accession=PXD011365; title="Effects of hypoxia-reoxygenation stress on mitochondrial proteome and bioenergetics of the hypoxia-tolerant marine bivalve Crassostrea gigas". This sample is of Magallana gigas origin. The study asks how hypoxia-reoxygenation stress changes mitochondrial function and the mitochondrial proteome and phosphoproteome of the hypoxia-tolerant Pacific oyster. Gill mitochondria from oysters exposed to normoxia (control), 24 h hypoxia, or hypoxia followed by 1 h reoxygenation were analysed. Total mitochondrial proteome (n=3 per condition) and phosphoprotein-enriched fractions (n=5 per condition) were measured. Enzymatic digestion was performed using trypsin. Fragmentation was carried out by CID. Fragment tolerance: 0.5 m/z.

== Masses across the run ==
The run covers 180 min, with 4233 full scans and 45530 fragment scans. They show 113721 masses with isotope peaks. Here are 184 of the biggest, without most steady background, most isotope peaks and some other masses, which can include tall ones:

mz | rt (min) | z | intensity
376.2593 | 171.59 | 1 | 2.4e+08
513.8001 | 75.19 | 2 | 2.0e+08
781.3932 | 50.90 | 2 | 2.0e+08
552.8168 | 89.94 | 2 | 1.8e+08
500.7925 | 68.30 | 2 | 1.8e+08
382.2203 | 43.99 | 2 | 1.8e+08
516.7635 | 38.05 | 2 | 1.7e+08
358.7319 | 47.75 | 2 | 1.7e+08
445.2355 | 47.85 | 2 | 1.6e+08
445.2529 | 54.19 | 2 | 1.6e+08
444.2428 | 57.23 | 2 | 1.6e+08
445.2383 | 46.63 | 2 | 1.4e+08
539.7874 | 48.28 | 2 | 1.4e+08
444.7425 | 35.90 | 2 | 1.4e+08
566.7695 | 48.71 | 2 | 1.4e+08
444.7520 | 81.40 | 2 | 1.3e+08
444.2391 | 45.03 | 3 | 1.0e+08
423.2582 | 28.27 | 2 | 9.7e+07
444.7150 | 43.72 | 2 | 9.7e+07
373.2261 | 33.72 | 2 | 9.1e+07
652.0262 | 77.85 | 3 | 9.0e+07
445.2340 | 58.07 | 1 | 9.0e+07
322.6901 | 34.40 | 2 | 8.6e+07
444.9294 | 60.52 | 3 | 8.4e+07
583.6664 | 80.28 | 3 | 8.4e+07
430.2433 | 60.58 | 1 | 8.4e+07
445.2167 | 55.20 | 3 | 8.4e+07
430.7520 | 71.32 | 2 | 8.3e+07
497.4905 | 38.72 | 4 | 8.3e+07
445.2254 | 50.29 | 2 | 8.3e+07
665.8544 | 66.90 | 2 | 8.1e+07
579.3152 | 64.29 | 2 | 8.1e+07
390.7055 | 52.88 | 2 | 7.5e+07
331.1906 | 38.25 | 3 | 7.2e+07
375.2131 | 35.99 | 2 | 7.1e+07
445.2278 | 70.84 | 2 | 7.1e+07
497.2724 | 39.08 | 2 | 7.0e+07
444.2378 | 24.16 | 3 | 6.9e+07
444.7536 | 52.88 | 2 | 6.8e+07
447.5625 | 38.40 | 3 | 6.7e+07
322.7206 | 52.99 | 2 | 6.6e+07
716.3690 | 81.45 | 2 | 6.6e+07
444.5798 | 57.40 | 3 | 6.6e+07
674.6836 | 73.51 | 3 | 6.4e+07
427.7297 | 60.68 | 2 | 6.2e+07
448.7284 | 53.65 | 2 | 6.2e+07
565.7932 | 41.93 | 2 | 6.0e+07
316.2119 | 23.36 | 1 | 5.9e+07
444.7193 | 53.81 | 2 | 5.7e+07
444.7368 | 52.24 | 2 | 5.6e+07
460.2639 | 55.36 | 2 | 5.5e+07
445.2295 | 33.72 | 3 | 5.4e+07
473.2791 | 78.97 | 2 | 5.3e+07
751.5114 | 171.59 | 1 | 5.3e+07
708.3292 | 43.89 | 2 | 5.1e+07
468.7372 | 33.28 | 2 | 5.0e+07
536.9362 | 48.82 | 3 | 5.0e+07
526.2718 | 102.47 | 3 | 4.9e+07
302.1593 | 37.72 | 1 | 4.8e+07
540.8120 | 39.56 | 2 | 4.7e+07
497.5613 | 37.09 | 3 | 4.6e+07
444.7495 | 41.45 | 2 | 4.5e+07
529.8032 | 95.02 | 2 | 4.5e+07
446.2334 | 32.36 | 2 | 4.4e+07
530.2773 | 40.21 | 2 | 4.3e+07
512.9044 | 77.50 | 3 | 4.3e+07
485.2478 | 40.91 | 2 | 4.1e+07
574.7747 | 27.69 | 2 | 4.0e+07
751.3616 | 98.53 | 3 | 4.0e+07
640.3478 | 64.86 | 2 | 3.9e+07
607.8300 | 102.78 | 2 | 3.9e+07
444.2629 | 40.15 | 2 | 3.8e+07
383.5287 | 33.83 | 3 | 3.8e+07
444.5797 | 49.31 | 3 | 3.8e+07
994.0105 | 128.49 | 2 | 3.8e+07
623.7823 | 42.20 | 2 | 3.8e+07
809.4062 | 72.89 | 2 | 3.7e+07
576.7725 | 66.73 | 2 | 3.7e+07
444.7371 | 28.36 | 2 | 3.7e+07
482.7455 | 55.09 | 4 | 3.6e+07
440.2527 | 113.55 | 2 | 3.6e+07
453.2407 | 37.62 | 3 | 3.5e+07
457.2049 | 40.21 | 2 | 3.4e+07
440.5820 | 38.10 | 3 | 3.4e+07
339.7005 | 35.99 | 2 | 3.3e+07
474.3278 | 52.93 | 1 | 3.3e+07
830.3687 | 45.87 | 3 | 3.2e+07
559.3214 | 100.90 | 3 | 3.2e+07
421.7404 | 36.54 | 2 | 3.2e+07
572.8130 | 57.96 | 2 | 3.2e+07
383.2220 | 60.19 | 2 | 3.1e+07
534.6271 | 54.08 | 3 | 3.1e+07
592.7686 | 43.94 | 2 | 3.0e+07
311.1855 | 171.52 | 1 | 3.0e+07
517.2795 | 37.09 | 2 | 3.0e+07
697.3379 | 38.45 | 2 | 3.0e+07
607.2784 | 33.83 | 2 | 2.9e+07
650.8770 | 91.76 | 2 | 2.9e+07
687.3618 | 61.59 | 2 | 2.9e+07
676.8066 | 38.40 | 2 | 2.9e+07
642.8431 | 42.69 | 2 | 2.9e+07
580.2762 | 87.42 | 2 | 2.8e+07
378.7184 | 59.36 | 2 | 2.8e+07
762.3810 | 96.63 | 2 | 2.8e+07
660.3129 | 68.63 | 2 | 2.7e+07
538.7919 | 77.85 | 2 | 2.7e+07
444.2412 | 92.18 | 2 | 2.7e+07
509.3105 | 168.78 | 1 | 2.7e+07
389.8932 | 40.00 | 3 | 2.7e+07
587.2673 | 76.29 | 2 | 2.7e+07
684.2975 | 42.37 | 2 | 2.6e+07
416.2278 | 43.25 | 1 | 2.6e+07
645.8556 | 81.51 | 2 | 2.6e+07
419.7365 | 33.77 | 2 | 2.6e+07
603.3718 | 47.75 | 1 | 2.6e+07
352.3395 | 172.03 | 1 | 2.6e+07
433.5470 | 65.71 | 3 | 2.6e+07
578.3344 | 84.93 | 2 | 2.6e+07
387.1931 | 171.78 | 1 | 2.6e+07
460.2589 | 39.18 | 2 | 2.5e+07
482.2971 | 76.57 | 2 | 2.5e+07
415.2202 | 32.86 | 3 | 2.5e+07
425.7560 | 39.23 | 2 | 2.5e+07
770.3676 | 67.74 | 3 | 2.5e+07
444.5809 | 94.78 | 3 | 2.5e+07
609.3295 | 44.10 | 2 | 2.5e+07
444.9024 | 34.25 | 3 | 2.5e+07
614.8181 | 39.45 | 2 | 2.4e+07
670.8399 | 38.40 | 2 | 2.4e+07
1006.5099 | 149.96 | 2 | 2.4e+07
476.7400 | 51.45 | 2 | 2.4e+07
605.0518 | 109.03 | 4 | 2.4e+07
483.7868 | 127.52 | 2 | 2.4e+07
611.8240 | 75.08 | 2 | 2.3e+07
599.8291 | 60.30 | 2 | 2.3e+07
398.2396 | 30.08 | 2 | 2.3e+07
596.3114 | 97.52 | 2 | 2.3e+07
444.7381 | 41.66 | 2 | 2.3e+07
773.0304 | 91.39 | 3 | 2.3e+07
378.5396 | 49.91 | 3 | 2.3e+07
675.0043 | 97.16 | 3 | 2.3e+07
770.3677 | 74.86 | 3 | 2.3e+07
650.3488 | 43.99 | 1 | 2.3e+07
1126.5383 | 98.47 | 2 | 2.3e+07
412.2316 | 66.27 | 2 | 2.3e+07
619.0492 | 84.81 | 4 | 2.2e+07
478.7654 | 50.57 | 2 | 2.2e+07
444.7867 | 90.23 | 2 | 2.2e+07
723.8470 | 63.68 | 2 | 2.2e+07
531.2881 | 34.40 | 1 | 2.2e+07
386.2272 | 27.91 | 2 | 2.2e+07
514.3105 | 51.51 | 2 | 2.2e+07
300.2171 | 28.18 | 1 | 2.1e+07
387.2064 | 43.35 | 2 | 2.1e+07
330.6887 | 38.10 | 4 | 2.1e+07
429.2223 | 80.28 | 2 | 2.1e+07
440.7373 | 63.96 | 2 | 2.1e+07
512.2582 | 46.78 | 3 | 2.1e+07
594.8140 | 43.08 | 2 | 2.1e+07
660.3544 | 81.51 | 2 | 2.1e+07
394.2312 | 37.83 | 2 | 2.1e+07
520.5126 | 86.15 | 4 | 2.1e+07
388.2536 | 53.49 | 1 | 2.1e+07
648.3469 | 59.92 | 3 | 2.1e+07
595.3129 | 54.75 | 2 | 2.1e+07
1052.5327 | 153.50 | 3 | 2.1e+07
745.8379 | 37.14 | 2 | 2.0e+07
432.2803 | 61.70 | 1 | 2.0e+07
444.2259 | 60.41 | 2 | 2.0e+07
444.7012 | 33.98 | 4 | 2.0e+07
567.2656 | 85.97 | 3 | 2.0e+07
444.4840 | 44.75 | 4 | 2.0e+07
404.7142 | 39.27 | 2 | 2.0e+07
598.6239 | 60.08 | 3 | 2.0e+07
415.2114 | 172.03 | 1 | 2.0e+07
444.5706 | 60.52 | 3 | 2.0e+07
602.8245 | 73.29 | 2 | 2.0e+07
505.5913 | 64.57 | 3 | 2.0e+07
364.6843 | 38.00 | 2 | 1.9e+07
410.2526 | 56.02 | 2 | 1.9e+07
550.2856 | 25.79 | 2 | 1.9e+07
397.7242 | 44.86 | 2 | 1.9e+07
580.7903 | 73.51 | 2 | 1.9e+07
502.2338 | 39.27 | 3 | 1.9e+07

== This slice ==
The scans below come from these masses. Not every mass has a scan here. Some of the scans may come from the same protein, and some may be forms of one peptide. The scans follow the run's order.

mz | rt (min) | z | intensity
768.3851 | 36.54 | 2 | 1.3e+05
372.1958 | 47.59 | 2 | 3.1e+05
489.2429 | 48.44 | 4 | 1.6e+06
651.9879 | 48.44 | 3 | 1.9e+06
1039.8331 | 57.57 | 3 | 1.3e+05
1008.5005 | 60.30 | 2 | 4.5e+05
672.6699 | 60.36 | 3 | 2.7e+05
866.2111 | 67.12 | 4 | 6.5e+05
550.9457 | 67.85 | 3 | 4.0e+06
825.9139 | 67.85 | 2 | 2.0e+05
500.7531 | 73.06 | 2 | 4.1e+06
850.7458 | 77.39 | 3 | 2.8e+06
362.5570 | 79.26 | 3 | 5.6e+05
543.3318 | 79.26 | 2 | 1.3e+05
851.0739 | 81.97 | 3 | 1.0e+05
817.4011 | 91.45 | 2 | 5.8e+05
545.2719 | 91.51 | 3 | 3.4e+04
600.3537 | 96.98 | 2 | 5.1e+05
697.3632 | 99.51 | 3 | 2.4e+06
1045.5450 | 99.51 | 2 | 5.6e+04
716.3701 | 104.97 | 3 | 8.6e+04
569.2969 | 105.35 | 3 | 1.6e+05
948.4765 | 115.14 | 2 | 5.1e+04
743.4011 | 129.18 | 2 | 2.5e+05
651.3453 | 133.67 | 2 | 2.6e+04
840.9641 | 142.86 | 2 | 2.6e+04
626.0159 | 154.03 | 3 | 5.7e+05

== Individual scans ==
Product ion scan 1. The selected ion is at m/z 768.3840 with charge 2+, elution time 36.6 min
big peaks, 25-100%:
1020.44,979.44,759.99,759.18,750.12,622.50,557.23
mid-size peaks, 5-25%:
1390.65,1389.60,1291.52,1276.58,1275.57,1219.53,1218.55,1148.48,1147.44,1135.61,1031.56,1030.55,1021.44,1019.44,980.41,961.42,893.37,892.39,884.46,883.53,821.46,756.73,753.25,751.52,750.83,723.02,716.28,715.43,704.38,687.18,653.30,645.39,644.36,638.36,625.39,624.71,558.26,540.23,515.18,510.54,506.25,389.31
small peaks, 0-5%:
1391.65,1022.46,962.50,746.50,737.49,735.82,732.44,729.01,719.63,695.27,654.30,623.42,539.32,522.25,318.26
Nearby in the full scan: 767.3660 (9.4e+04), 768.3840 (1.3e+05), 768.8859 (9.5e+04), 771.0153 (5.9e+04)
Candidates: {"YEGRFPAASPAAGNK": "99%"}
Protein: a variant or close relative of 2-oxoglutarate dehydrogenase, mitochondrial (A0A8W8HLX2, Magallana gigas)
Fragment assignments: 318.26 [y3 +GNK] | 389.31 [y4 +A] | 557.23 [y6 +PA] | 644.36 [y7 +S] | 715.43 [y8 +A] | 883.53 [y10 +PA] | 1030.55 [y11 +F] | 622.50 [y13²⁺ +GR] | 506.25 [b4] | 653.30 [b5 +F] | 821.46 [b7 +PA] | 892.39 [b8 +A] | 979.44 [b9 +S] | 1147.44 [b11 +PA] | 1218.55 [b12 +A] | 1275.57 [b13 +G] | 1389.60 [b14 +N] | 539.32 [y6-H2O] | 540.23 [y6-NH3] | 732.44 [b6-H2O] | 961.42 [b9-H2O] | 625.39 [a5] | 759.18 [prec-H2O²⁺] | 558.26 [y6 isotope] | 645.39 [y7 isotope] | 884.46 [y10 isotope] | 893.37 [b8 isotope] | 980.41 [b9 isotope] | 1148.48 [b11 isotope] | 1219.53 [b12 isotope] | 1276.58 [b13 isotope] | 1390.65 [b14 isotope]

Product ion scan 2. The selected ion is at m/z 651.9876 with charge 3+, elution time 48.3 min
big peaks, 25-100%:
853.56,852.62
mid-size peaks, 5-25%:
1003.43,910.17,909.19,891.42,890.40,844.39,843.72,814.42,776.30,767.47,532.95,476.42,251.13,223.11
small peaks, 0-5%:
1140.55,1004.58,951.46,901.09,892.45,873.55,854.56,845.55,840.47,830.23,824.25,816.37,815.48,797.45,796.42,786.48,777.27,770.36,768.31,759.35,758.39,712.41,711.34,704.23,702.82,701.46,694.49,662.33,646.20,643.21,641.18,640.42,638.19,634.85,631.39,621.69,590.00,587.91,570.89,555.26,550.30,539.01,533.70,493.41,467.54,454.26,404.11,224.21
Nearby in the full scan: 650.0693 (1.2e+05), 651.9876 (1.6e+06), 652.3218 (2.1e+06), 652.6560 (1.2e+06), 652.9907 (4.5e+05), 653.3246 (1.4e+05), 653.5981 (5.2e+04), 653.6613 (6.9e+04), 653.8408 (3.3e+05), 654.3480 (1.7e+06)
Candidates: {"HIGIEYTHINNEEQTR": "99%"}
Protein: 2-oxoglutarate dehydrogenase, mitochondrial (A0A8W8HLX2, Magallana gigas)
Fragment assignments: 776.30 [y6] | 890.40 [y7 +N] | 1003.43 [y8 +I] | 1140.55 [y9 +H] | 570.89 [y9²⁺] | 852.62 [y14²⁺] | 909.19 [y15²⁺ +I] | 251.13 [b2 +HI] | 550.30 [b5 +GIE] | 814.42 [b7 +YT] | 951.46 [b8 +H] | 476.42 [b8²⁺] | 532.95 [b9²⁺ +I] | 590.00 [b10²⁺ +N] | 711.34 [b12²⁺ +NE] | 223.11 [a2] | 843.72 [y14-H2O²⁺ or y14-NH3²⁺] | 777.27 [y6 isotope] | 815.48 [b7 isotope] | 891.42 [y7 isotope] | 1004.58 [y8 isotope]

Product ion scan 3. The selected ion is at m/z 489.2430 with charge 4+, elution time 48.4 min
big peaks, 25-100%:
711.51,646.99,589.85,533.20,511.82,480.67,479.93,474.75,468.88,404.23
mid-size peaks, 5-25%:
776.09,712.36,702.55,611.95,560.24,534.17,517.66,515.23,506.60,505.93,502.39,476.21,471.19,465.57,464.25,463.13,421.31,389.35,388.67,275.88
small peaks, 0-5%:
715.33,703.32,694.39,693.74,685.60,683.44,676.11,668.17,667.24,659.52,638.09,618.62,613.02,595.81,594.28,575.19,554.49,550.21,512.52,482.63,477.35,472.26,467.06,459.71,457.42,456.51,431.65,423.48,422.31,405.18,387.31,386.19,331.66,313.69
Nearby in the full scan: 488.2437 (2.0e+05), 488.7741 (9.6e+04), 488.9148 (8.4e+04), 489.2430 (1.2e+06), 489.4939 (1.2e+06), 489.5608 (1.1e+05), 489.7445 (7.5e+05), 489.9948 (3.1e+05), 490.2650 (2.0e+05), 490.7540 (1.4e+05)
The same neutral mass as scan 2, at another charge and at about the same time. Recurring here: scan 2's b5, b8²⁺, b10²⁺ and b12²⁺.
Candidates: {"HIGIEYTHINNEEQTR": "99%"}
Protein: 2-oxoglutarate dehydrogenase, mitochondrial (A0A8W8HLX2, Magallana gigas)
Fragment assignments: 275.88 [y2 +TR] | 404.23 [y3 +Q] | 533.20 [y4 +E] | 511.82 [y12³⁺] | 550.21 [b5] | 476.21 [b8²⁺ +YTH] | 589.85 [b10²⁺ +IN] | 646.99 [b11²⁺ +N] | 711.51 [b12²⁺ +E] | 474.75 [b12³⁺] | 517.66 [b13³⁺ +E] | 702.55 [y11²⁺ or b12-H2O²⁺] | 776.09 [y6 or b13²⁺] | 405.18 [y3 isotope] | 534.17 [y4 isotope]

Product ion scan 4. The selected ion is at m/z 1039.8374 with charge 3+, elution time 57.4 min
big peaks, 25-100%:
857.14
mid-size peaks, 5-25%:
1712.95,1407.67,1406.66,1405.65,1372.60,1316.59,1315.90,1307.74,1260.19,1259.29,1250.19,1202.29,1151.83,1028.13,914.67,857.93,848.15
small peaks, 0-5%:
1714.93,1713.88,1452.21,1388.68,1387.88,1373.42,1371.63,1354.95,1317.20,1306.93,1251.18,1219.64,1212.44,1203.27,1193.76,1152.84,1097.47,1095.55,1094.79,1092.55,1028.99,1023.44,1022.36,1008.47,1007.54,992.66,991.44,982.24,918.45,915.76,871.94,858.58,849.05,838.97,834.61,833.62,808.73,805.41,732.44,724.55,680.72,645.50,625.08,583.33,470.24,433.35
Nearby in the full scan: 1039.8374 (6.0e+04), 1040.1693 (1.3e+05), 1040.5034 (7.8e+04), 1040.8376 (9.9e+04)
Candidates: {"SEGTILNTNSSSVDPPAAQKEGTTSPDSAQK": "90%"}
Protein: Extended synaptotagmin-2 (A0A8W8NU13, Magallana gigas)
Fragment assignments: 991.44 [y10] | 808.73 [y16²⁺] | 1712.95 [y17 +P] | 857.14 [y17²⁺] | 914.67 [y18²⁺ +D] | 1007.54 [y20²⁺ +SV] | 1094.79 [y22²⁺ +SS] | 1151.83 [y23²⁺ +N] | 1202.29 [y24²⁺ +T] | 1259.29 [y25²⁺ +N] | 1315.90 [y26²⁺ +L] | 1405.65 [b14] | 1250.19 [y25-H2O²⁺] | 470.24 [b5-H2O] | 583.33 [b6-H2O] | 1388.68 [b14-NH3] | 1406.66 [b14 isotope] | 1713.88 [y17 isotope]

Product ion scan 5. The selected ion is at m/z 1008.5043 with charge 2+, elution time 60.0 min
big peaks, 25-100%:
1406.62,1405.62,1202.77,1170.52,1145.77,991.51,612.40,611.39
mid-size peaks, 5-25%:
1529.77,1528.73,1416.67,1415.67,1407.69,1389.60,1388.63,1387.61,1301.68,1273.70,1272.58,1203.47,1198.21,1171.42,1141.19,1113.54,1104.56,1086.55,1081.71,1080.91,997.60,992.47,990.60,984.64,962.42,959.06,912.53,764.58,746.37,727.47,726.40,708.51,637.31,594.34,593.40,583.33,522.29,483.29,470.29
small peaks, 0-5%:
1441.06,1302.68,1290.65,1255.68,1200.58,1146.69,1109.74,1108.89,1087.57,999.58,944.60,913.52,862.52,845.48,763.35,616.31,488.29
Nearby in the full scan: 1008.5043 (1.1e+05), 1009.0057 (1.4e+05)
Candidates: {"SEGTILNTNSSSVDPPAAQK": "90%"}
Protein: Extended synaptotagmin-2 (A0A8W8NU13, Magallana gigas)
Fragment assignments: 611.39 [y6] | 726.40 [y7 +D] | 1200.58 [y12] | 1301.68 [y13 +T] | 1415.67 [y14 +N] | 1528.73 [y15 +L] | 488.29 [b5] | 1104.56 [b11] | 1290.65 [b13 +SV] | 1405.62 [b14 +D] | 593.40 [y6-H2O] | 470.29 [b5-H2O] | 583.33 [b6-H2O] | 1272.58 [b13-H2O] | 1273.70 [b13-NH3] | 1387.61 [b14-H2O] | 1388.63 [b14-NH3] | 612.40 [y6 isotope] | 727.47 [y7 isotope] | 1302.68 [y13 isotope] | 1389.60 [b14-NH3 isotope] | 1406.62 [b14 isotope] | 1416.67 [y14 isotope] | 1529.77 [y15 isotope]

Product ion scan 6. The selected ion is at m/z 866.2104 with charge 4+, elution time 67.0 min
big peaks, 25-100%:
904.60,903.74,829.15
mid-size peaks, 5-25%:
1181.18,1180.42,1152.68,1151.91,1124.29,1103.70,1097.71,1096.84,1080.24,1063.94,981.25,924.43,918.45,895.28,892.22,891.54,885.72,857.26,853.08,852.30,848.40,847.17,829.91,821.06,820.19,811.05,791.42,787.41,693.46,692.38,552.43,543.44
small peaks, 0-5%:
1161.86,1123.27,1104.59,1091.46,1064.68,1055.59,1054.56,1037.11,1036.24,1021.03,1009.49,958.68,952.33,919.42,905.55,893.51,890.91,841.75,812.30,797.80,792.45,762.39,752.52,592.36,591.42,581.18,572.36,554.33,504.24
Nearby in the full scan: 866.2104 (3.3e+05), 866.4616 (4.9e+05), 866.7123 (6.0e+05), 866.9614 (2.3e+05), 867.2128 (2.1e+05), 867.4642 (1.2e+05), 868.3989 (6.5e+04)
Candidates: {"KVEVTQINAAKPEGQVIPPASSGGPNTVTSTEVR": "99%"}
Protein: Extended synaptotagmin-2 (A0A8W8NU13, Magallana gigas)
Fragment assignments: 504.24 [y4] | 591.42 [y5 +S] | 692.38 [y6 +T] | 791.42 [y7 +V] | 1103.70 [y10 +PNT] | 552.43 [y10²⁺] | 829.15 [y17²⁺] | 885.72 [y18²⁺ +I] | 1054.56 [b10] | 847.17 [b16²⁺] | 903.74 [b17²⁺ +I] | 1151.91 [b23²⁺] | 1180.42 [b24²⁺ +G] | 924.43 [b28³⁺] | 1063.94 [b32³⁺] | 1096.84 [b33³⁺ +V] | 693.46 [y6 isotope] | 792.45 [y7 isotope] | 1104.59 [y10 isotope]

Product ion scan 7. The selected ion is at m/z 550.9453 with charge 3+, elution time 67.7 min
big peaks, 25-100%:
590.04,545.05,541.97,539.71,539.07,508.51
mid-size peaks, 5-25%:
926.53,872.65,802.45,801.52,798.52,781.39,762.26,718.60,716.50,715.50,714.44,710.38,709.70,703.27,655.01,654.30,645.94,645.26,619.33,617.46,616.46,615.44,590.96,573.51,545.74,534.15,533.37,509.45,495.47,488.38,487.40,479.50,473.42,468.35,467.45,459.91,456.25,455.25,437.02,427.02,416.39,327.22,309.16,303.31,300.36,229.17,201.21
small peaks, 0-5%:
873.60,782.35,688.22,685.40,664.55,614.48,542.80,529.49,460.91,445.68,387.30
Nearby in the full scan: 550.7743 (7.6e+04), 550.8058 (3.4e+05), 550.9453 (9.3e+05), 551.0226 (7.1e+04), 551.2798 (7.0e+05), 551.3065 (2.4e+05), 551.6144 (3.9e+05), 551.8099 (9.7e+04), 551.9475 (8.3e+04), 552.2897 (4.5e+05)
Candidates: {"QSQEYYHVQSLIR": "99%"}
Protein: 2-oxoglutarate dehydrogenase, mitochondrial (A0A8W8HLX2, Magallana gigas)
Fragment assignments: 488.38 [y4] | 616.46 [y5 +Q] | 715.50 [y6 +V] | 427.02 [y7²⁺ +H] | 590.04 [y9²⁺ +YY] | 654.30 [y10²⁺ +E] | 718.60 [y11²⁺ +Q] | 327.22 [b3-NH3] | 455.25 [b4-H2O] | 456.25 [b4-NH3] | 619.33 [b5-NH3] | 781.39 [b6-H2O] | 459.91 [b7-H2O²⁺] | 508.51 [y8²⁺ or y12³⁺] | 545.05 [prec-H2O³⁺] | 617.46 [y5 isotope] | 716.50 [y6 isotope]

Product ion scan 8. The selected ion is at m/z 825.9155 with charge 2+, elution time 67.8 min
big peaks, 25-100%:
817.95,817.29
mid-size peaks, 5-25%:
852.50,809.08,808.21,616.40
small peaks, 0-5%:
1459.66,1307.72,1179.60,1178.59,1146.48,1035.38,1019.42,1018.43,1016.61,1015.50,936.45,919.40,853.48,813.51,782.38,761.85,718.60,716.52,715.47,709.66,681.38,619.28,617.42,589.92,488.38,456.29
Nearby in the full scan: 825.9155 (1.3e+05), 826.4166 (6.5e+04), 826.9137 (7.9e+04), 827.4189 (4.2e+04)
The same neutral mass as scan 7, at another charge and at about the same time. Shared peaks include that scan's y4, y5 and y6.
Candidates: {"QSQEYYHVQSLIR": "99%"}
Protein: 2-oxoglutarate dehydrogenase, mitochondrial (A0A8W8HLX2, Magallana gigas)
Fragment assignments: 488.38 [y4] | 616.40 [y5 +Q] | 715.47 [y6 +V] | 852.50 [y7 +H] | 1015.50 [y8 +Y] | 1178.59 [y9 +Y] | 619.28 [b5-NH3] | 1018.43 [b8-NH3] | 817.29 [prec-H2O²⁺] | 617.42 [y5 isotope] | 716.52 [y6 isotope] | 853.48 [y7 isotope] | 1016.61 [y8 isotope] | 1019.42 [b8-NH3 isotope] | 1179.60 [y9 isotope]

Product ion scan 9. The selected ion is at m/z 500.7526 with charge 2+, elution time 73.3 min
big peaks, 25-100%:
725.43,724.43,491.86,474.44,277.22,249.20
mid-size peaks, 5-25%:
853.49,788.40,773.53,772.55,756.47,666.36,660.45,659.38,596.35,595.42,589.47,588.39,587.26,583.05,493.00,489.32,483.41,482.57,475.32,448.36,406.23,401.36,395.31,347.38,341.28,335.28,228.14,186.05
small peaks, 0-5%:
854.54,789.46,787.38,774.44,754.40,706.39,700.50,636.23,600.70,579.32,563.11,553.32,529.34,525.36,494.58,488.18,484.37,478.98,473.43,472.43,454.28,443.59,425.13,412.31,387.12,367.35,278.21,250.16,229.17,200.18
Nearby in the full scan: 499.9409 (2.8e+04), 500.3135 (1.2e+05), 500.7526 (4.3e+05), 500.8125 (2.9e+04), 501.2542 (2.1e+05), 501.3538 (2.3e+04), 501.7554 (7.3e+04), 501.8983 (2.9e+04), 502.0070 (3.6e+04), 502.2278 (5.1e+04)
Candidates: {"FEEFLSTK": "99%"}
Protein: 2-oxoglutarate dehydrogenase, mitochondrial (A0A8W8HLX2, Magallana gigas)
Fragment assignments: 335.28 [y3 +STK] | 448.36 [y4 +L] | 595.42 [y5 +F] | 724.43 [y6 +E] | 853.49 [y7 +E] | 277.22 [b2 +FE] | 406.23 [b3 +E] | 553.32 [b4 +F] | 666.36 [b5 +L] | 706.39 [y6-H2O] | 249.20 [a2] | 491.86 [prec-H2O²⁺] | 596.35 [y5 isotope] | 725.43 [y6 isotope]

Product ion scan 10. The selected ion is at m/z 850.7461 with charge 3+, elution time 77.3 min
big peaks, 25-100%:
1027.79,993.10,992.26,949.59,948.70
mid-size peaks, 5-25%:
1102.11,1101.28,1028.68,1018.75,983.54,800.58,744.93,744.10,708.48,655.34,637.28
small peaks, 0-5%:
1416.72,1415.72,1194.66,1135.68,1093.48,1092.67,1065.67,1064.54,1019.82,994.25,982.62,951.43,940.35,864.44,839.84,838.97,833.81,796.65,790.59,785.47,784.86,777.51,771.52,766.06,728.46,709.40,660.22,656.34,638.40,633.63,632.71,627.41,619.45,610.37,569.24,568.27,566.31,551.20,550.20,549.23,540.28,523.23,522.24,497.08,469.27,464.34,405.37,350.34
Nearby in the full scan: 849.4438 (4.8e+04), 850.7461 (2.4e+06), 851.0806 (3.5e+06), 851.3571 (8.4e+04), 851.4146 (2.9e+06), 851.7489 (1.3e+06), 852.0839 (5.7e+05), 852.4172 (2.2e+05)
Candidates: {"YGEFASPAQLAPHAQPSSSVNTYK": "90%"}
Protein: 2-oxoglutarate dehydrogenase, mitochondrial (A0A8W8HLX2, Magallana gigas)
Fragment assignments: 982.62 [y9] | 1415.72 [y13] | 708.48 [y13²⁺] | 744.10 [y14²⁺ +A] | 800.58 [y15²⁺ +L] | 948.70 [y18²⁺ +PAQ] | 992.26 [y19²⁺ +S] | 1027.79 [y20²⁺ +A] | 1101.28 [y21²⁺ +F] | 350.34 [b3 +YGE] | 568.27 [b5 +FA] | 655.34 [b6 +S] | 951.43 [b9 +PAQ] | 1064.54 [b10 +L] | 784.86 [b15²⁺] | 1018.75 [y20-H2O²⁺] | 550.20 [b5-H2O] | 637.28 [b6-H2O] | 540.28 [a5] | 569.24 [b5 isotope] | 656.34 [b6 isotope] | 1065.67 [b10 isotope] | 1416.72 [y13 isotope]

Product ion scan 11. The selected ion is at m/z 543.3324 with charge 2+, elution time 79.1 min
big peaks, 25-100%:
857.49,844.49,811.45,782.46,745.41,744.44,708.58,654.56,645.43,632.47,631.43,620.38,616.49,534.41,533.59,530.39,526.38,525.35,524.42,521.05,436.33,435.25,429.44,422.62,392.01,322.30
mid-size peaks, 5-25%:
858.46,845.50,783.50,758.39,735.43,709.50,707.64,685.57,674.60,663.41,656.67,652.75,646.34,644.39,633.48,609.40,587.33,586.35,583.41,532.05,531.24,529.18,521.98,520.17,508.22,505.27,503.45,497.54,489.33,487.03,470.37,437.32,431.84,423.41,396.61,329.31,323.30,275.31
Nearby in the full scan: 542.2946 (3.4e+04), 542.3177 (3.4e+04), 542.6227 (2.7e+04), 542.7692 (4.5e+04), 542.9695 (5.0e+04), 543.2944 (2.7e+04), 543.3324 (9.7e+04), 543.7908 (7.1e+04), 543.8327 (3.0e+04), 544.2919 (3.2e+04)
Candidates: {"LDLQILDKK": "98%"}
Protein: Extended synaptotagmin-2 (A0A8W8NU13, Magallana gigas)
Fragment assignments: 275.31 [y2 +KK] | 503.45 [y4 +LD] | 616.49 [y5 +I] | 744.44 [y6 +Q] | 857.49 [y7 +L] | 429.44 [y7²⁺] | 487.03 [y8²⁺ +D] | 583.41 [b5] | 811.45 [b7 +LD] | 470.37 [b4 or b8²⁺] | 858.46 [y7 isotope]

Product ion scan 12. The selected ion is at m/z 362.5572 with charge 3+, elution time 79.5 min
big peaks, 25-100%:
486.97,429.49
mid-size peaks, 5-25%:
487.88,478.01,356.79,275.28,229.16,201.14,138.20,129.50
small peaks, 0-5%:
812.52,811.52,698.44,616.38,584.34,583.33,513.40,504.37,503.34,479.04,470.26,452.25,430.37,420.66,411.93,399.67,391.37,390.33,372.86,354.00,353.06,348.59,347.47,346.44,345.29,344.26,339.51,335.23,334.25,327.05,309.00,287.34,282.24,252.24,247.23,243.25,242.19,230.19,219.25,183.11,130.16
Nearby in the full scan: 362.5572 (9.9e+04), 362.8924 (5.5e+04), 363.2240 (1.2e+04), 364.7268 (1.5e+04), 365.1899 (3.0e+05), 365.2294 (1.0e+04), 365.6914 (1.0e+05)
Same neutral mass as scan 11, at another charge and at about the same time. Shared peaks include that scan's b5, b7, y2, y4, y7²⁺ and y8²⁺.
Candidates: {"LDLQILDKK": "99%"}
Protein: Extended synaptotagmin-2 (A0A8W8NU13, Magallana gigas)
Fragment assignments: 275.28 [y2 +KK] | 138.20 [y2²⁺] | 390.33 [y3 +D] | 503.34 [y4 +L] | 429.49 [y7²⁺ +LQI] | 486.97 [y8²⁺ +D] | 229.16 [b2 +LD] | 470.26 [b4 +LQ] | 583.33 [b5 +I] | 811.52 [b7 +LD] | 201.14 [a2] | 391.37 [y3 isotope] | 504.37 [y4 isotope] | 584.34 [b5 isotope] | 812.52 [b7 isotope]

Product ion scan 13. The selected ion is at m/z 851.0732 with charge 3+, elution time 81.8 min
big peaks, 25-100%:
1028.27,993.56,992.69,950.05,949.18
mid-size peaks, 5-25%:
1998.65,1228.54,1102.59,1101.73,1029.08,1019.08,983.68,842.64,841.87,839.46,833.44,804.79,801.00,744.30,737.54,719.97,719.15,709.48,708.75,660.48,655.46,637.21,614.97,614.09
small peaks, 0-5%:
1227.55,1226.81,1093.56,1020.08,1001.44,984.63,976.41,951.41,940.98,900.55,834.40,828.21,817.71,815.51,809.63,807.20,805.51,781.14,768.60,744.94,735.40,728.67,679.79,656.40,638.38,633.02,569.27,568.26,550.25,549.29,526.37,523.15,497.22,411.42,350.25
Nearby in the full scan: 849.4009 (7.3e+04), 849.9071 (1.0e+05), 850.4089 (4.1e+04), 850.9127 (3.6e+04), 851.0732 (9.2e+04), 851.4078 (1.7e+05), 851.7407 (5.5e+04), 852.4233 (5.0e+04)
Against scan 10, the neutral mass is about 0.98 Da heavier. Recurring here: that scan's b9, y13²⁺, y14²⁺, y15²⁺, y18²⁺, y19²⁺, y20²⁺ and y21²⁺.
Candidates: {"YGEFASPAQLAPHAQPSSSVN[+0.9840]TYK": "95%"}
Protein: 2-oxoglutarate dehydrogenase, mitochondrial (A0A8W8HLX2, Magallana gigas)
Fragment assignments: 411.42 [y3 +TYK] | 526.37 [y4 +N[+0.9840]] | 660.48 [y12²⁺] | 708.75 [y13²⁺ +P] | 744.30 [y14²⁺ +A] | 801.00 [y15²⁺ +L] | 900.55 [y17²⁺ +AQ] | 949.18 [y18²⁺ +P] | 992.69 [y19²⁺ +S] | 1028.27 [y20²⁺ +A] | 1101.73 [y21²⁺ +F] | 350.25 [b3 +YGE] | 497.22 [b4 +F] | 568.26 [b5 +A] | 655.46 [b6 +S] | 951.41 [b9 +PAQ] | 833.44 [b16²⁺] | 1093.56 [y10-H2O] | 1019.08 [y20-H2O²⁺] | 637.21 [b6-H2O] | 983.68 [y19-H2O²⁺ or y9] | 638.38 [b6-H2O isotope] | 656.40 [b6 isotope]

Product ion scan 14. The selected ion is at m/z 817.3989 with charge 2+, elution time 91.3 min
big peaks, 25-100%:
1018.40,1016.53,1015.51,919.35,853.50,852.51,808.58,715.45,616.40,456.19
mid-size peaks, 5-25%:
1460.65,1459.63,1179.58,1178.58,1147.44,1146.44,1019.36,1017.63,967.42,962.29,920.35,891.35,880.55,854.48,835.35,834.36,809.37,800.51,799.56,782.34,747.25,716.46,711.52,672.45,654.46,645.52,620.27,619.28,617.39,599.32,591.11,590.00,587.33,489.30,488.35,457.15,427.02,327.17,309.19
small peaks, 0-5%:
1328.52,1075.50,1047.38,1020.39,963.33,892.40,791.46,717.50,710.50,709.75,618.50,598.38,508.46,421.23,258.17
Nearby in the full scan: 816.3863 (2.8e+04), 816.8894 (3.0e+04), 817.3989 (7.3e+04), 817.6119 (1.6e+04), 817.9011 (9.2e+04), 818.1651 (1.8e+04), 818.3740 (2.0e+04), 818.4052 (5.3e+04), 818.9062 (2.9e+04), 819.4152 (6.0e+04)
Compared with scan 7, the neutral mass is about 17.03 Da lighter. Shared peaks include scan 7's y4, y5, y6, y7²⁺, y9²⁺ and y10²⁺.
Candidates: {"[-17.0265]-QSQEYYHVQSLIR": "99%"}
Protein: 2-oxoglutarate dehydrogenase, mitochondrial (A0A8W8HLX2, Magallana gigas)
Fragment assignments: 488.35 [y4] | 616.40 [y5 +Q] | 715.45 [y6 +V] | 852.51 [y7 +H] | 427.02 [y7²⁺] | 1015.51 [y8 +Y] | 508.46 [y8²⁺] | 1178.58 [y9 +Y] | 590.00 [y9²⁺] | 654.46 [y10²⁺ +E] | 327.17 [b3 +[-17.0265]-QSQ] | 456.19 [b4 +E] | 619.28 [b5 +Y] | 782.34 [b6 +Y] | 919.35 [b7 +H] | 1018.40 [b8 +V] | 1146.44 [b9 +Q] | 1459.63 [b12 +SLI] | 598.38 [y5-H2O] | 599.32 [y5-NH3] | 645.52 [y10-H2O²⁺] | 309.19 [b3-H2O] | 1328.52 [b11-H2O] | 891.35 [a7] | 808.58 [prec-H2O²⁺] | 457.15 [b4 isotope] | 489.30 [y4 isotope] | 617.39 [y5 isotope] | 620.27 [b5 isotope] | 716.46 [y6 isotope] | 853.50 [y7 isotope] | 920.35 [b7 isotope] | 1016.53 [y8 isotope] | 1019.36 [b8 isotope] | 1147.44 [b9 isotope] | 1179.58 [y9 isotope] | 1460.65 [b12 isotope]

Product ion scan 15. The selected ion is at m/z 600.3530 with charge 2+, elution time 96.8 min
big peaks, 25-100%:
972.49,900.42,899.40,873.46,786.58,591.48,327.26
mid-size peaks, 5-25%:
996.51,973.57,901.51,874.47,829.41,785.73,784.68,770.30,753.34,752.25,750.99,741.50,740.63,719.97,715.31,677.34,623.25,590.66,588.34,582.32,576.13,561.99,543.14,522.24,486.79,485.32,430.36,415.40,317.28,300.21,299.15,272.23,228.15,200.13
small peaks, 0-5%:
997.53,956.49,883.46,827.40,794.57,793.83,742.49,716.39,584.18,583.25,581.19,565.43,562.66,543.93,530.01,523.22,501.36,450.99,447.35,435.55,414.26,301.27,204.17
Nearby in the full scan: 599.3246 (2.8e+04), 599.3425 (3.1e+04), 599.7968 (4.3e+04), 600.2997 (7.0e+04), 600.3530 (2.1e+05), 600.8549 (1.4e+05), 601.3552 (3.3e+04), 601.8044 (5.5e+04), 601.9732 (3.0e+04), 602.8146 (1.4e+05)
Candidates: {"NLVSADVALLGK": "99%"}
Protein: Extended synaptotagmin-2 (A0A8W8NU13, Magallana gigas)
Fragment assignments: 204.17 [y2 +GK] | 317.28 [y3 +L] | 430.36 [y4 +L] | 501.36 [y5 +A] | 715.31 [y7 +DV] | 786.58 [y8 +A] | 873.46 [y9 +S] | 972.49 [y10 +V] | 228.15 [b2 +NL] | 327.26 [b3 +V] | 414.26 [b4 +S] | 485.32 [b5 +A] | 770.30 [b8 +DVA] | 883.46 [b9 +L] | 996.51 [b10 +L] | 300.21 [y3-NH3] | 752.25 [b8-H2O] | 200.13 [a2] | 299.15 [a3 or y3-H2O] | 582.32 [b6-H2O or y6-H2O] | 591.48 [prec-H2O²⁺] | 716.39 [y7 isotope] | 874.47 [y9 isotope] | 973.57 [y10 isotope] | 997.53 [b10 isotope]

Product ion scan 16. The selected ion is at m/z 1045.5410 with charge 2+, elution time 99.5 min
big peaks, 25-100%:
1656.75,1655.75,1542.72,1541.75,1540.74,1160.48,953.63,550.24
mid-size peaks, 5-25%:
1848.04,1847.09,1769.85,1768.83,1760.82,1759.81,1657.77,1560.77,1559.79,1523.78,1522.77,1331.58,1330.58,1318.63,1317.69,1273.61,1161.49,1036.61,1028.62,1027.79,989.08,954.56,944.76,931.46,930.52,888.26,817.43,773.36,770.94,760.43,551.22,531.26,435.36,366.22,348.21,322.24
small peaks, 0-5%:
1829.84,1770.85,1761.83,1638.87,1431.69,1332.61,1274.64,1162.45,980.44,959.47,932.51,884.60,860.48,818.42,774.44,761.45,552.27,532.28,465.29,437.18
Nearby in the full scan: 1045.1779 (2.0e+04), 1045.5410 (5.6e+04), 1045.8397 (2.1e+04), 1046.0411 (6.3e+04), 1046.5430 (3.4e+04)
Candidates: {"IAHLDPLGINSADLEAESPK": "99%"}
Protein: 2-oxoglutarate dehydrogenase, mitochondrial (A0A8W8HLX2, Magallana gigas)
Fragment assignments: 531.26 [y5] | 773.36 [y7 +LE] | 888.26 [y8 +D] | 959.47 [y9 +A] | 1160.48 [y11 +NS] | 1273.61 [y12 +I] | 1330.58 [y13 +G] | 1540.74 [y15 +PL] | 770.94 [y15²⁺] | 1655.75 [y16 +D] | 1768.83 [y17 +L] | 953.63 [y18²⁺ +H] | 989.08 [y19²⁺ +A] | 322.24 [b3 +IAH] | 435.36 [b4 +L] | 550.24 [b5 +D] | 760.43 [b7 +PL] | 817.43 [b8 +G] | 930.52 [b9 +I] | 1317.69 [b13] | 1559.79 [b15 +LE] | 1759.81 [b17 +AE] | 1522.77 [y15-H2O] | 1523.78 [y15-NH3] | 1638.87 [y16-NH3] | 1829.84 [b18-NH3] | 1036.61 [prec-H2O²⁺] | 551.22 [b5 isotope] | 761.45 [b7 isotope] | 774.44 [y7 isotope] | 818.42 [b8 isotope] | 931.46 [b9 isotope] | 1161.49 [y11 isotope] | 1274.64 [y12 isotope] | 1318.63 [b13 isotope] | 1331.58 [y13 isotope] | 1541.75 [y15 isotope] | 1560.77 [b15 isotope] | 1656.75 [y16 isotope] | 1760.82 [b17 isotope] | 1769.85 [y17 isotope]

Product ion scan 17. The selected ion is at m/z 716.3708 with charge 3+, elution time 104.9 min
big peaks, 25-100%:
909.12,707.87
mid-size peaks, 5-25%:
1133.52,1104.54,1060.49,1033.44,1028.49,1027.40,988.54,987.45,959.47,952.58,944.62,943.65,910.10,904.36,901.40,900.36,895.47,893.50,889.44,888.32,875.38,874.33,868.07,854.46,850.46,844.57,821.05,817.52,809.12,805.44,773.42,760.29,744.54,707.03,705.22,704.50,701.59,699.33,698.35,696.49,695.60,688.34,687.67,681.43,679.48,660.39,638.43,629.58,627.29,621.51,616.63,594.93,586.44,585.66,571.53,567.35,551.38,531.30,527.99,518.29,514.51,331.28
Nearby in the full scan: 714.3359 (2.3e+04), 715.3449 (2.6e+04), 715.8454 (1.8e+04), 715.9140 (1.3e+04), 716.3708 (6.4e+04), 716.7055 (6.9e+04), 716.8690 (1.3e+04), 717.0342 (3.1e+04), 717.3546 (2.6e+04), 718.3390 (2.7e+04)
Relative to scan 16, this peptide measures about 57.02 Da heavier. Shared peaks include that scan's y5, y7, y8 and y9. Moved by the same mass: that scan's b7 to 817.52, b8 to 874.33, b9 to 987.45.
Candidates: {"[+57.0215]-IAHLDPLGINSADLEAESPK": "65%"}
Protein: 2-oxoglutarate dehydrogenase, mitochondrial (A0A8W8HLX2, Magallana gigas), if the peptide is right
Fragment assignments: 331.28 [y3 +SPK] | 531.30 [y5 +AE] | 660.39 [y6 +E] | 773.42 [y7 +L] | 888.32 [y8 +D] | 959.47 [y9 +A] | 704.50 [b6] | 817.52 [b7 +L] | 874.33 [b8 +G] | 987.45 [b9 +I] | 551.38 [b10²⁺ +N] | 594.93 [b11²⁺ +S] | 687.67 [b13²⁺ +AD] | 744.54 [b14²⁺ +L] | 809.12 [b15²⁺ +E] | 844.57 [b16²⁺ +A] | 909.12 [b17²⁺ +E] | 952.58 [b18²⁺ +S] | 1028.49 [y10-H2O] | 621.51 [b12-H2O²⁺] | 875.38 [b8 isotope] | 889.44 [y8 isotope] | 988.54 [b9 isotope]

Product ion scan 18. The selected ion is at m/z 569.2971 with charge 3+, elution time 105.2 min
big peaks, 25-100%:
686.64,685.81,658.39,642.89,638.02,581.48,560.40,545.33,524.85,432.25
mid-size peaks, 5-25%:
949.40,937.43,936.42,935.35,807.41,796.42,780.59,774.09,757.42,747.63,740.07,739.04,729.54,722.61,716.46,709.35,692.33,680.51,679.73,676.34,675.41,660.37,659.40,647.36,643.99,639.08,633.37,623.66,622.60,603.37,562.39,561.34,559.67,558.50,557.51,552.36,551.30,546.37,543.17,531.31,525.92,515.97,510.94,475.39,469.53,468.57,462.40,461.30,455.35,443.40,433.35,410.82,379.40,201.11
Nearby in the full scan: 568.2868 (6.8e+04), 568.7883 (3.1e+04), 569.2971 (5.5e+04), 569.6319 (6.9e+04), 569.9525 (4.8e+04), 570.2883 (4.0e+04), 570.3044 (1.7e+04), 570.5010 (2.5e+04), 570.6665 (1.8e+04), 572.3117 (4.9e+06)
Candidates: {"RFGLEGC[+57.0215]EVLIPGMK": "99%"}
Protein: 2-oxoglutarate dehydrogenase, mitochondrial (A0A8W8HLX2, Magallana gigas)
Fragment assignments: 432.25 [y4] | 545.33 [y5 +I] | 658.39 [y6 +L] | 757.42 [y7 +V] | 379.40 [y7²⁺] | 603.37 [b5] | 410.82 [b7²⁺ +GC[+57.0215]] | 949.40 [b8 +E] | 475.39 [b8²⁺] | 524.85 [b9²⁺ +V] | 581.48 [b10²⁺ +L] | 638.02 [b11²⁺ +I] | 780.59 [b14²⁺ +PGM] | 433.35 [y4 isotope] | 546.37 [y5 isotope] | 659.40 [y6 isotope]

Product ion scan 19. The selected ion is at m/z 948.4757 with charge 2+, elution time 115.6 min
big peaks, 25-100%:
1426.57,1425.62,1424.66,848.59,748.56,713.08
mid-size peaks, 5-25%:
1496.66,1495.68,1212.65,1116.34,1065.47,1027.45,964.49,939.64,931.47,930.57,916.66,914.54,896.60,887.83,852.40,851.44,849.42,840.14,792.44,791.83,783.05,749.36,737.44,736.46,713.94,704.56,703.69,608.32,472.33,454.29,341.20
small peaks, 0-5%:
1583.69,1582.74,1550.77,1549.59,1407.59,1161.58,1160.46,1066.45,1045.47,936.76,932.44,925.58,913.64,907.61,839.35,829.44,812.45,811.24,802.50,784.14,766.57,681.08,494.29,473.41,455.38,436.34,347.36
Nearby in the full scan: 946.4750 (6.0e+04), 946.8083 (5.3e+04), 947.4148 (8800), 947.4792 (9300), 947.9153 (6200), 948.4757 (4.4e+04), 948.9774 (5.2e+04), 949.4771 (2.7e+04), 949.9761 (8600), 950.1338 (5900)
Candidates: {"SLLSAPDM[+15.9949]TLDQNFSLK": "99%"}
Protein: Extended synaptotagmin-2 (A0A8W8NU13, Magallana gigas)
Fragment assignments: 347.36 [y3 +SLK] | 494.29 [y4 +F] | 608.32 [y5 +N] | 736.46 [y6 +Q] | 851.44 [y7 +D] | 964.49 [y8 +L] | 1065.47 [y9 +T] | 1212.65 [y10 +M[+15.9949]] | 1424.66 [y12 +PD] | 713.08 [y12²⁺] | 1495.68 [y13 +A] | 748.56 [y13²⁺] | 1582.74 [y14 +S] | 791.83 [y14²⁺] | 848.59 [y15²⁺ +L] | 472.33 [b5] | 932.44 [b9] | 1045.47 [b10 +L] | 1160.46 [b11 +D] | 1549.59 [b14 +QNF] | 1407.59 [y12-NH3] | 454.29 [b5-H2O] | 914.54 [b9-H2O] | 1027.45 [b10-H2O] | 939.64 [prec-H2O²⁺] | 455.38 [b5-H2O isotope] | 473.41 [b5 isotope] | 737.44 [y6 isotope] | 852.40 [y7 isotope] | 1066.45 [y9 isotope] | 1161.58 [b11 isotope] | 1425.62 [y12 isotope] | 1550.77 [b14 isotope] | 1583.69 [y14 isotope]

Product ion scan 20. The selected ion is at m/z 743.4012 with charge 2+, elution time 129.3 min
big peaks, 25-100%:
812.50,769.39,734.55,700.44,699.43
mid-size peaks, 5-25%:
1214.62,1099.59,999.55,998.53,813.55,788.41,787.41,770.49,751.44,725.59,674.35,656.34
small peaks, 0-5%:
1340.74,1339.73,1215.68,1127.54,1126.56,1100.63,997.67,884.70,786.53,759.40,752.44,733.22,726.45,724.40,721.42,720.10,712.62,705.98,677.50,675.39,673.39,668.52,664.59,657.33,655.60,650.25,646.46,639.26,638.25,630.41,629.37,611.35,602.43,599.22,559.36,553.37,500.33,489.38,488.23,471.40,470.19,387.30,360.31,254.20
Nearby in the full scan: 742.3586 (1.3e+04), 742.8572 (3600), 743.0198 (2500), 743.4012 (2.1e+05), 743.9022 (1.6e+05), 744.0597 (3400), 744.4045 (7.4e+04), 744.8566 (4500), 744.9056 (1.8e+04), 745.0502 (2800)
Candidates: {"GTLDTWLPLENVK": "99%"}
Protein: Extended synaptotagmin-2 (A0A8W8NU13, Magallana gigas)
Fragment assignments: 360.31 [y3 +NVK] | 699.43 [y6 +PLE] | 812.50 [y7 +L] | 998.53 [y8 +W] | 1099.59 [y9 +T] | 1214.62 [y10 +D] | 664.59 [y11²⁺ +L] | 387.30 [b4] | 488.23 [b5 +T] | 674.35 [b6 +W] | 787.41 [b7 +L] | 1126.56 [b10 +PLE] | 1339.73 [b12 +NV] | 470.19 [b5-H2O] | 656.34 [b6-H2O] | 769.39 [b7-H2O] | 734.55 [prec-H2O²⁺] | 675.39 [b6 isotope] | 700.44 [y6 isotope] | 770.49 [b7-H2O isotope] | 788.41 [b7 isotope] | 813.55 [y7 isotope] | 999.55 [y8 isotope] | 1100.63 [y9 isotope] | 1127.54 [b10 isotope] | 1215.68 [y10 isotope] | 1340.74 [b12 isotope]

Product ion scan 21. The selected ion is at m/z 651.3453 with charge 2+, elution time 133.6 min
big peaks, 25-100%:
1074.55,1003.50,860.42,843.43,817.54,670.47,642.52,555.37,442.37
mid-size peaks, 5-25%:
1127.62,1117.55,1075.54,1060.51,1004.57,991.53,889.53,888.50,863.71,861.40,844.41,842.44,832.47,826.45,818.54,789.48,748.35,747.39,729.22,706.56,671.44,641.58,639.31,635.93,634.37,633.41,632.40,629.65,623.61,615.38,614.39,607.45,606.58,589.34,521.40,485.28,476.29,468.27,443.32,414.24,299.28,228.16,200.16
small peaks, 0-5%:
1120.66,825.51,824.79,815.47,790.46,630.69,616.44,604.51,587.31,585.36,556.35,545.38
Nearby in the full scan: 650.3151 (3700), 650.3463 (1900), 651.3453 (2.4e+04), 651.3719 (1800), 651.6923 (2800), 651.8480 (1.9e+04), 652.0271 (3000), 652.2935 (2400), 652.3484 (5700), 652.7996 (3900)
Candidates: {"[+57.0215]-GIADAFDLPGLR": "60%"}
Protein: Extended synaptotagmin-2 (A0A8W8NU13, Magallana gigas), if the peptide is right
Fragment assignments: 442.37 [y4] | 555.37 [y5 +L] | 670.47 [y6 +D] | 817.54 [y7 +F] | 888.50 [y8 +A] | 1003.50 [y9 +D] | 1074.55 [y10 +A] | 228.16 [b2 +[+57.0215]-GI] | 299.28 [b3 +A] | 414.24 [b4 +D] | 485.28 [b5 +A] | 632.40 [b6 +F] | 747.39 [b7 +D] | 860.42 [b8 +L] | 1127.62 [b11 +PGL] | 468.27 [b5-NH3] | 614.39 [b6-H2O] | 842.44 [b8-H2O] | 200.16 [a2] | 832.47 [a8] | 642.52 [prec-H2O²⁺] | 443.32 [y4 isotope] | 556.35 [y5 isotope] | 671.44 [y6 isotope] | 748.35 [b7 isotope] | 818.54 [y7 isotope] | 861.40 [b8 isotope] | 889.53 [y8 isotope] | 1004.57 [y9 isotope] | 1075.54 [y10 isotope]

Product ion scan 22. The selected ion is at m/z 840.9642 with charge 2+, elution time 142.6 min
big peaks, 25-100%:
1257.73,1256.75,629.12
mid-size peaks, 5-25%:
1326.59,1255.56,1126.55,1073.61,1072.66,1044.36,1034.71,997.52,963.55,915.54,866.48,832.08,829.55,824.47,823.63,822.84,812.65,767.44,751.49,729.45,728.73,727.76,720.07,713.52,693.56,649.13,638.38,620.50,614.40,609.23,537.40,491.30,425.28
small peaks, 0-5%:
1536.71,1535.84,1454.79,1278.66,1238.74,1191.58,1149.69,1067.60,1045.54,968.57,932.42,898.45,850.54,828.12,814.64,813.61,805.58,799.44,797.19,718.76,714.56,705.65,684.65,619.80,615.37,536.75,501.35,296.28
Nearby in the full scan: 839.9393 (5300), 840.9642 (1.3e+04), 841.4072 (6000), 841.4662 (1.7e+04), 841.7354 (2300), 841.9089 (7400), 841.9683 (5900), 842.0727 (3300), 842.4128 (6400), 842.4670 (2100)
Candidates: {"[-17.0265]-QIAEPSPYVVLSLGPK": "99%"}
Protein: Extended synaptotagmin-2 (A0A8W8NU13, Magallana gigas)
Fragment assignments: 501.35 [y5] | 614.40 [y6 +L] | 713.52 [y7 +V] | 812.65 [y8 +V] | 1072.66 [y10 +PY] | 1256.75 [y12 +PS] | 629.12 [y12²⁺] | 693.56 [y13²⁺ +E] | 296.28 [b3 +[-17.0265]-QIA] | 425.28 [b4 +E] | 609.23 [b6 +PS] | 968.57 [b9 +PYV] | 1067.60 [b10 +V] | 1238.74 [y12-H2O] | 720.07 [y14-H2O²⁺] | 832.08 [prec-H2O²⁺] | 615.37 [y6 isotope] | 714.56 [y7 isotope] | 1073.61 [y10 isotope] | 1257.73 [y12 isotope]

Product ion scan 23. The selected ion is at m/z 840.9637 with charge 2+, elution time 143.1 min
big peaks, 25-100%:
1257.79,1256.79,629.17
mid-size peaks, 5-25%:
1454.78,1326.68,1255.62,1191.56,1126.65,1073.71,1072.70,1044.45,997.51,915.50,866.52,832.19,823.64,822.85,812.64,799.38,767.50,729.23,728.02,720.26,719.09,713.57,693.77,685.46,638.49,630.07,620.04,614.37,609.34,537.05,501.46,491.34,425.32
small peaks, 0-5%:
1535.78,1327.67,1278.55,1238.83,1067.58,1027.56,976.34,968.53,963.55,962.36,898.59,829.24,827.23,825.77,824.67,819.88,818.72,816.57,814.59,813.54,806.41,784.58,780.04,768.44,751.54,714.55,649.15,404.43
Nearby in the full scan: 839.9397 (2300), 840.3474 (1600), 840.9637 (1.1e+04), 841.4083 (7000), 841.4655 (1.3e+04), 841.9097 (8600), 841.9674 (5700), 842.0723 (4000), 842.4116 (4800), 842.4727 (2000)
Same precursor as scan 22. Recurring here: that scan's y5, y6, y7, y8, y10, y12, y12²⁺ and y13²⁺.
Candidates: {"[-17.0265]-QIAEPSPYVVLSLGPK": "99%"}
Protein: Extended synaptotagmin-2 (A0A8W8NU13, Magallana gigas)
Fragment assignments: 501.46 [y5] | 614.37 [y6 +L] | 713.57 [y7 +V] | 812.64 [y8 +V] | 1072.70 [y10 +PY] | 537.05 [y10²⁺] | 1256.79 [y12 +PS] | 629.17 [y12²⁺] | 693.77 [y13²⁺ +E] | 425.32 [b4] | 609.34 [b6 +PS] | 968.53 [b9 +PYV] | 1067.58 [b10 +V] | 1238.83 [y12-H2O] | 620.04 [y12-H2O²⁺] | 832.19 [prec-H2O²⁺] | 714.55 [y7 isotope] | 813.54 [y8 isotope] | 1073.71 [y10 isotope] | 1257.79 [y12 isotope]

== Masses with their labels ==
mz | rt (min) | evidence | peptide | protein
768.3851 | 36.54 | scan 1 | YEGRFPAASPAAGNK | a variant or close relative of 2-oxoglutarate dehydrogenase, mitochondrial (A0A8W8HLX2)
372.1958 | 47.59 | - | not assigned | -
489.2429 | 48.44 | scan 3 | HIGIEYTHINNEEQTR | 2-oxoglutarate dehydrogenase, mitochondrial (A0A8W8HLX2)
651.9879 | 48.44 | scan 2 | HIGIEYTHINNEEQTR | 2-oxoglutarate dehydrogenase, mitochondrial (A0A8W8HLX2)
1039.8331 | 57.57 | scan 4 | SEGTILNTNSSSVDPPAAQKEGTTSPDSAQK | Extended synaptotagmin-2 (A0A8W8NU13)
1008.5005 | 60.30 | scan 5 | SEGTILNTNSSSVDPPAAQK | Extended synaptotagmin-2 (A0A8W8NU13)
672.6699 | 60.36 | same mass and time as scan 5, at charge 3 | SEGTILNTNSSSVDPPAAQK | Extended synaptotagmin-2 (A0A8W8NU13)
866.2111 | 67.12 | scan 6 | KVEVTQINAAKPEGQVIPPASSGGPNTVTSTEVR | Extended synaptotagmin-2 (A0A8W8NU13)
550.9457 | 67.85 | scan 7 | QSQEYYHVQSLIR | 2-oxoglutarate dehydrogenase, mitochondrial (A0A8W8HLX2)
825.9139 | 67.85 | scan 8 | QSQEYYHVQSLIR | 2-oxoglutarate dehydrogenase, mitochondrial (A0A8W8HLX2)
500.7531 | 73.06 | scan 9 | FEEFLSTK | 2-oxoglutarate dehydrogenase, mitochondrial (A0A8W8HLX2)
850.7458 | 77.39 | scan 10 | YGEFASPAQLAPHAQPSSSVNTYK | 2-oxoglutarate dehydrogenase, mitochondrial (A0A8W8HLX2)
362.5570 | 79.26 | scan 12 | LDLQILDKK | Extended synaptotagmin-2 (A0A8W8NU13)
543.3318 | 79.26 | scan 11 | LDLQILDKK | Extended synaptotagmin-2 (A0A8W8NU13)
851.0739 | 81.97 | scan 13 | YGEFASPAQLAPHAQPSSSVN[+0.9840]TYK | 2-oxoglutarate dehydrogenase, mitochondrial (A0A8W8HLX2)
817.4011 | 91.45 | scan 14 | [-17.0265]-QSQEYYHVQSLIR | 2-oxoglutarate dehydrogenase, mitochondrial (A0A8W8HLX2)
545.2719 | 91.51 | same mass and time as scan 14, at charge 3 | [-17.0265]-QSQEYYHVQSLIR | 2-oxoglutarate dehydrogenase, mitochondrial (A0A8W8HLX2)
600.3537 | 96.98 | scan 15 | NLVSADVALLGK | Extended synaptotagmin-2 (A0A8W8NU13)
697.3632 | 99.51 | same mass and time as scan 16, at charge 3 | IAHLDPLGINSADLEAESPK | 2-oxoglutarate dehydrogenase, mitochondrial (A0A8W8HLX2)
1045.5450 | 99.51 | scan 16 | IAHLDPLGINSADLEAESPK | 2-oxoglutarate dehydrogenase, mitochondrial (A0A8W8HLX2)
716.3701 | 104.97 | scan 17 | [+57.0215]-IAHLDPLGINSADLEAESPK (uncertain) | 2-oxoglutarate dehydrogenase, mitochondrial (A0A8W8HLX2), if the peptide is right
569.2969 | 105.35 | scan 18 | RFGLEGC[+57.0215]EVLIPGMK | 2-oxoglutarate dehydrogenase, mitochondrial (A0A8W8HLX2)
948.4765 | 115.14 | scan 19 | SLLSAPDM[+15.9949]TLDQNFSLK | Extended synaptotagmin-2 (A0A8W8NU13)
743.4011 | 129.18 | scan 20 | GTLDTWLPLENVK | Extended synaptotagmin-2 (A0A8W8NU13)
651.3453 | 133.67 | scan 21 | [+57.0215]-GIADAFDLPGLR (uncertain) | Extended synaptotagmin-2 (A0A8W8NU13), if the peptide is right
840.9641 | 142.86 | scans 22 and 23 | [-17.0265]-QIAEPSPYVVLSLGPK | Extended synaptotagmin-2 (A0A8W8NU13)
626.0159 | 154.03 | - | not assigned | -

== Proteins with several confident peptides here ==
- Scans 1, 2, 3, 7, 8, 9, 10, 13, 14, 16 and 18: 7 peptides of 2-oxoglutarate dehydrogenase, mitochondrial (A0A8W8HLX2, Magallana gigas) or of its close relatives. Scan 17 may belong here too.
- Scans 4, 5, 6, 11, 12, 15, 19, 20, 22 and 23: 8 peptides of Extended synaptotagmin-2 (A0A8W8NU13, Magallana gigas). These scans cover residues 302-313, 388-400, 454-469, 507-515, 530-546, 573-603 and 622-655 of its 822 residues. Scan 21 may belong here too.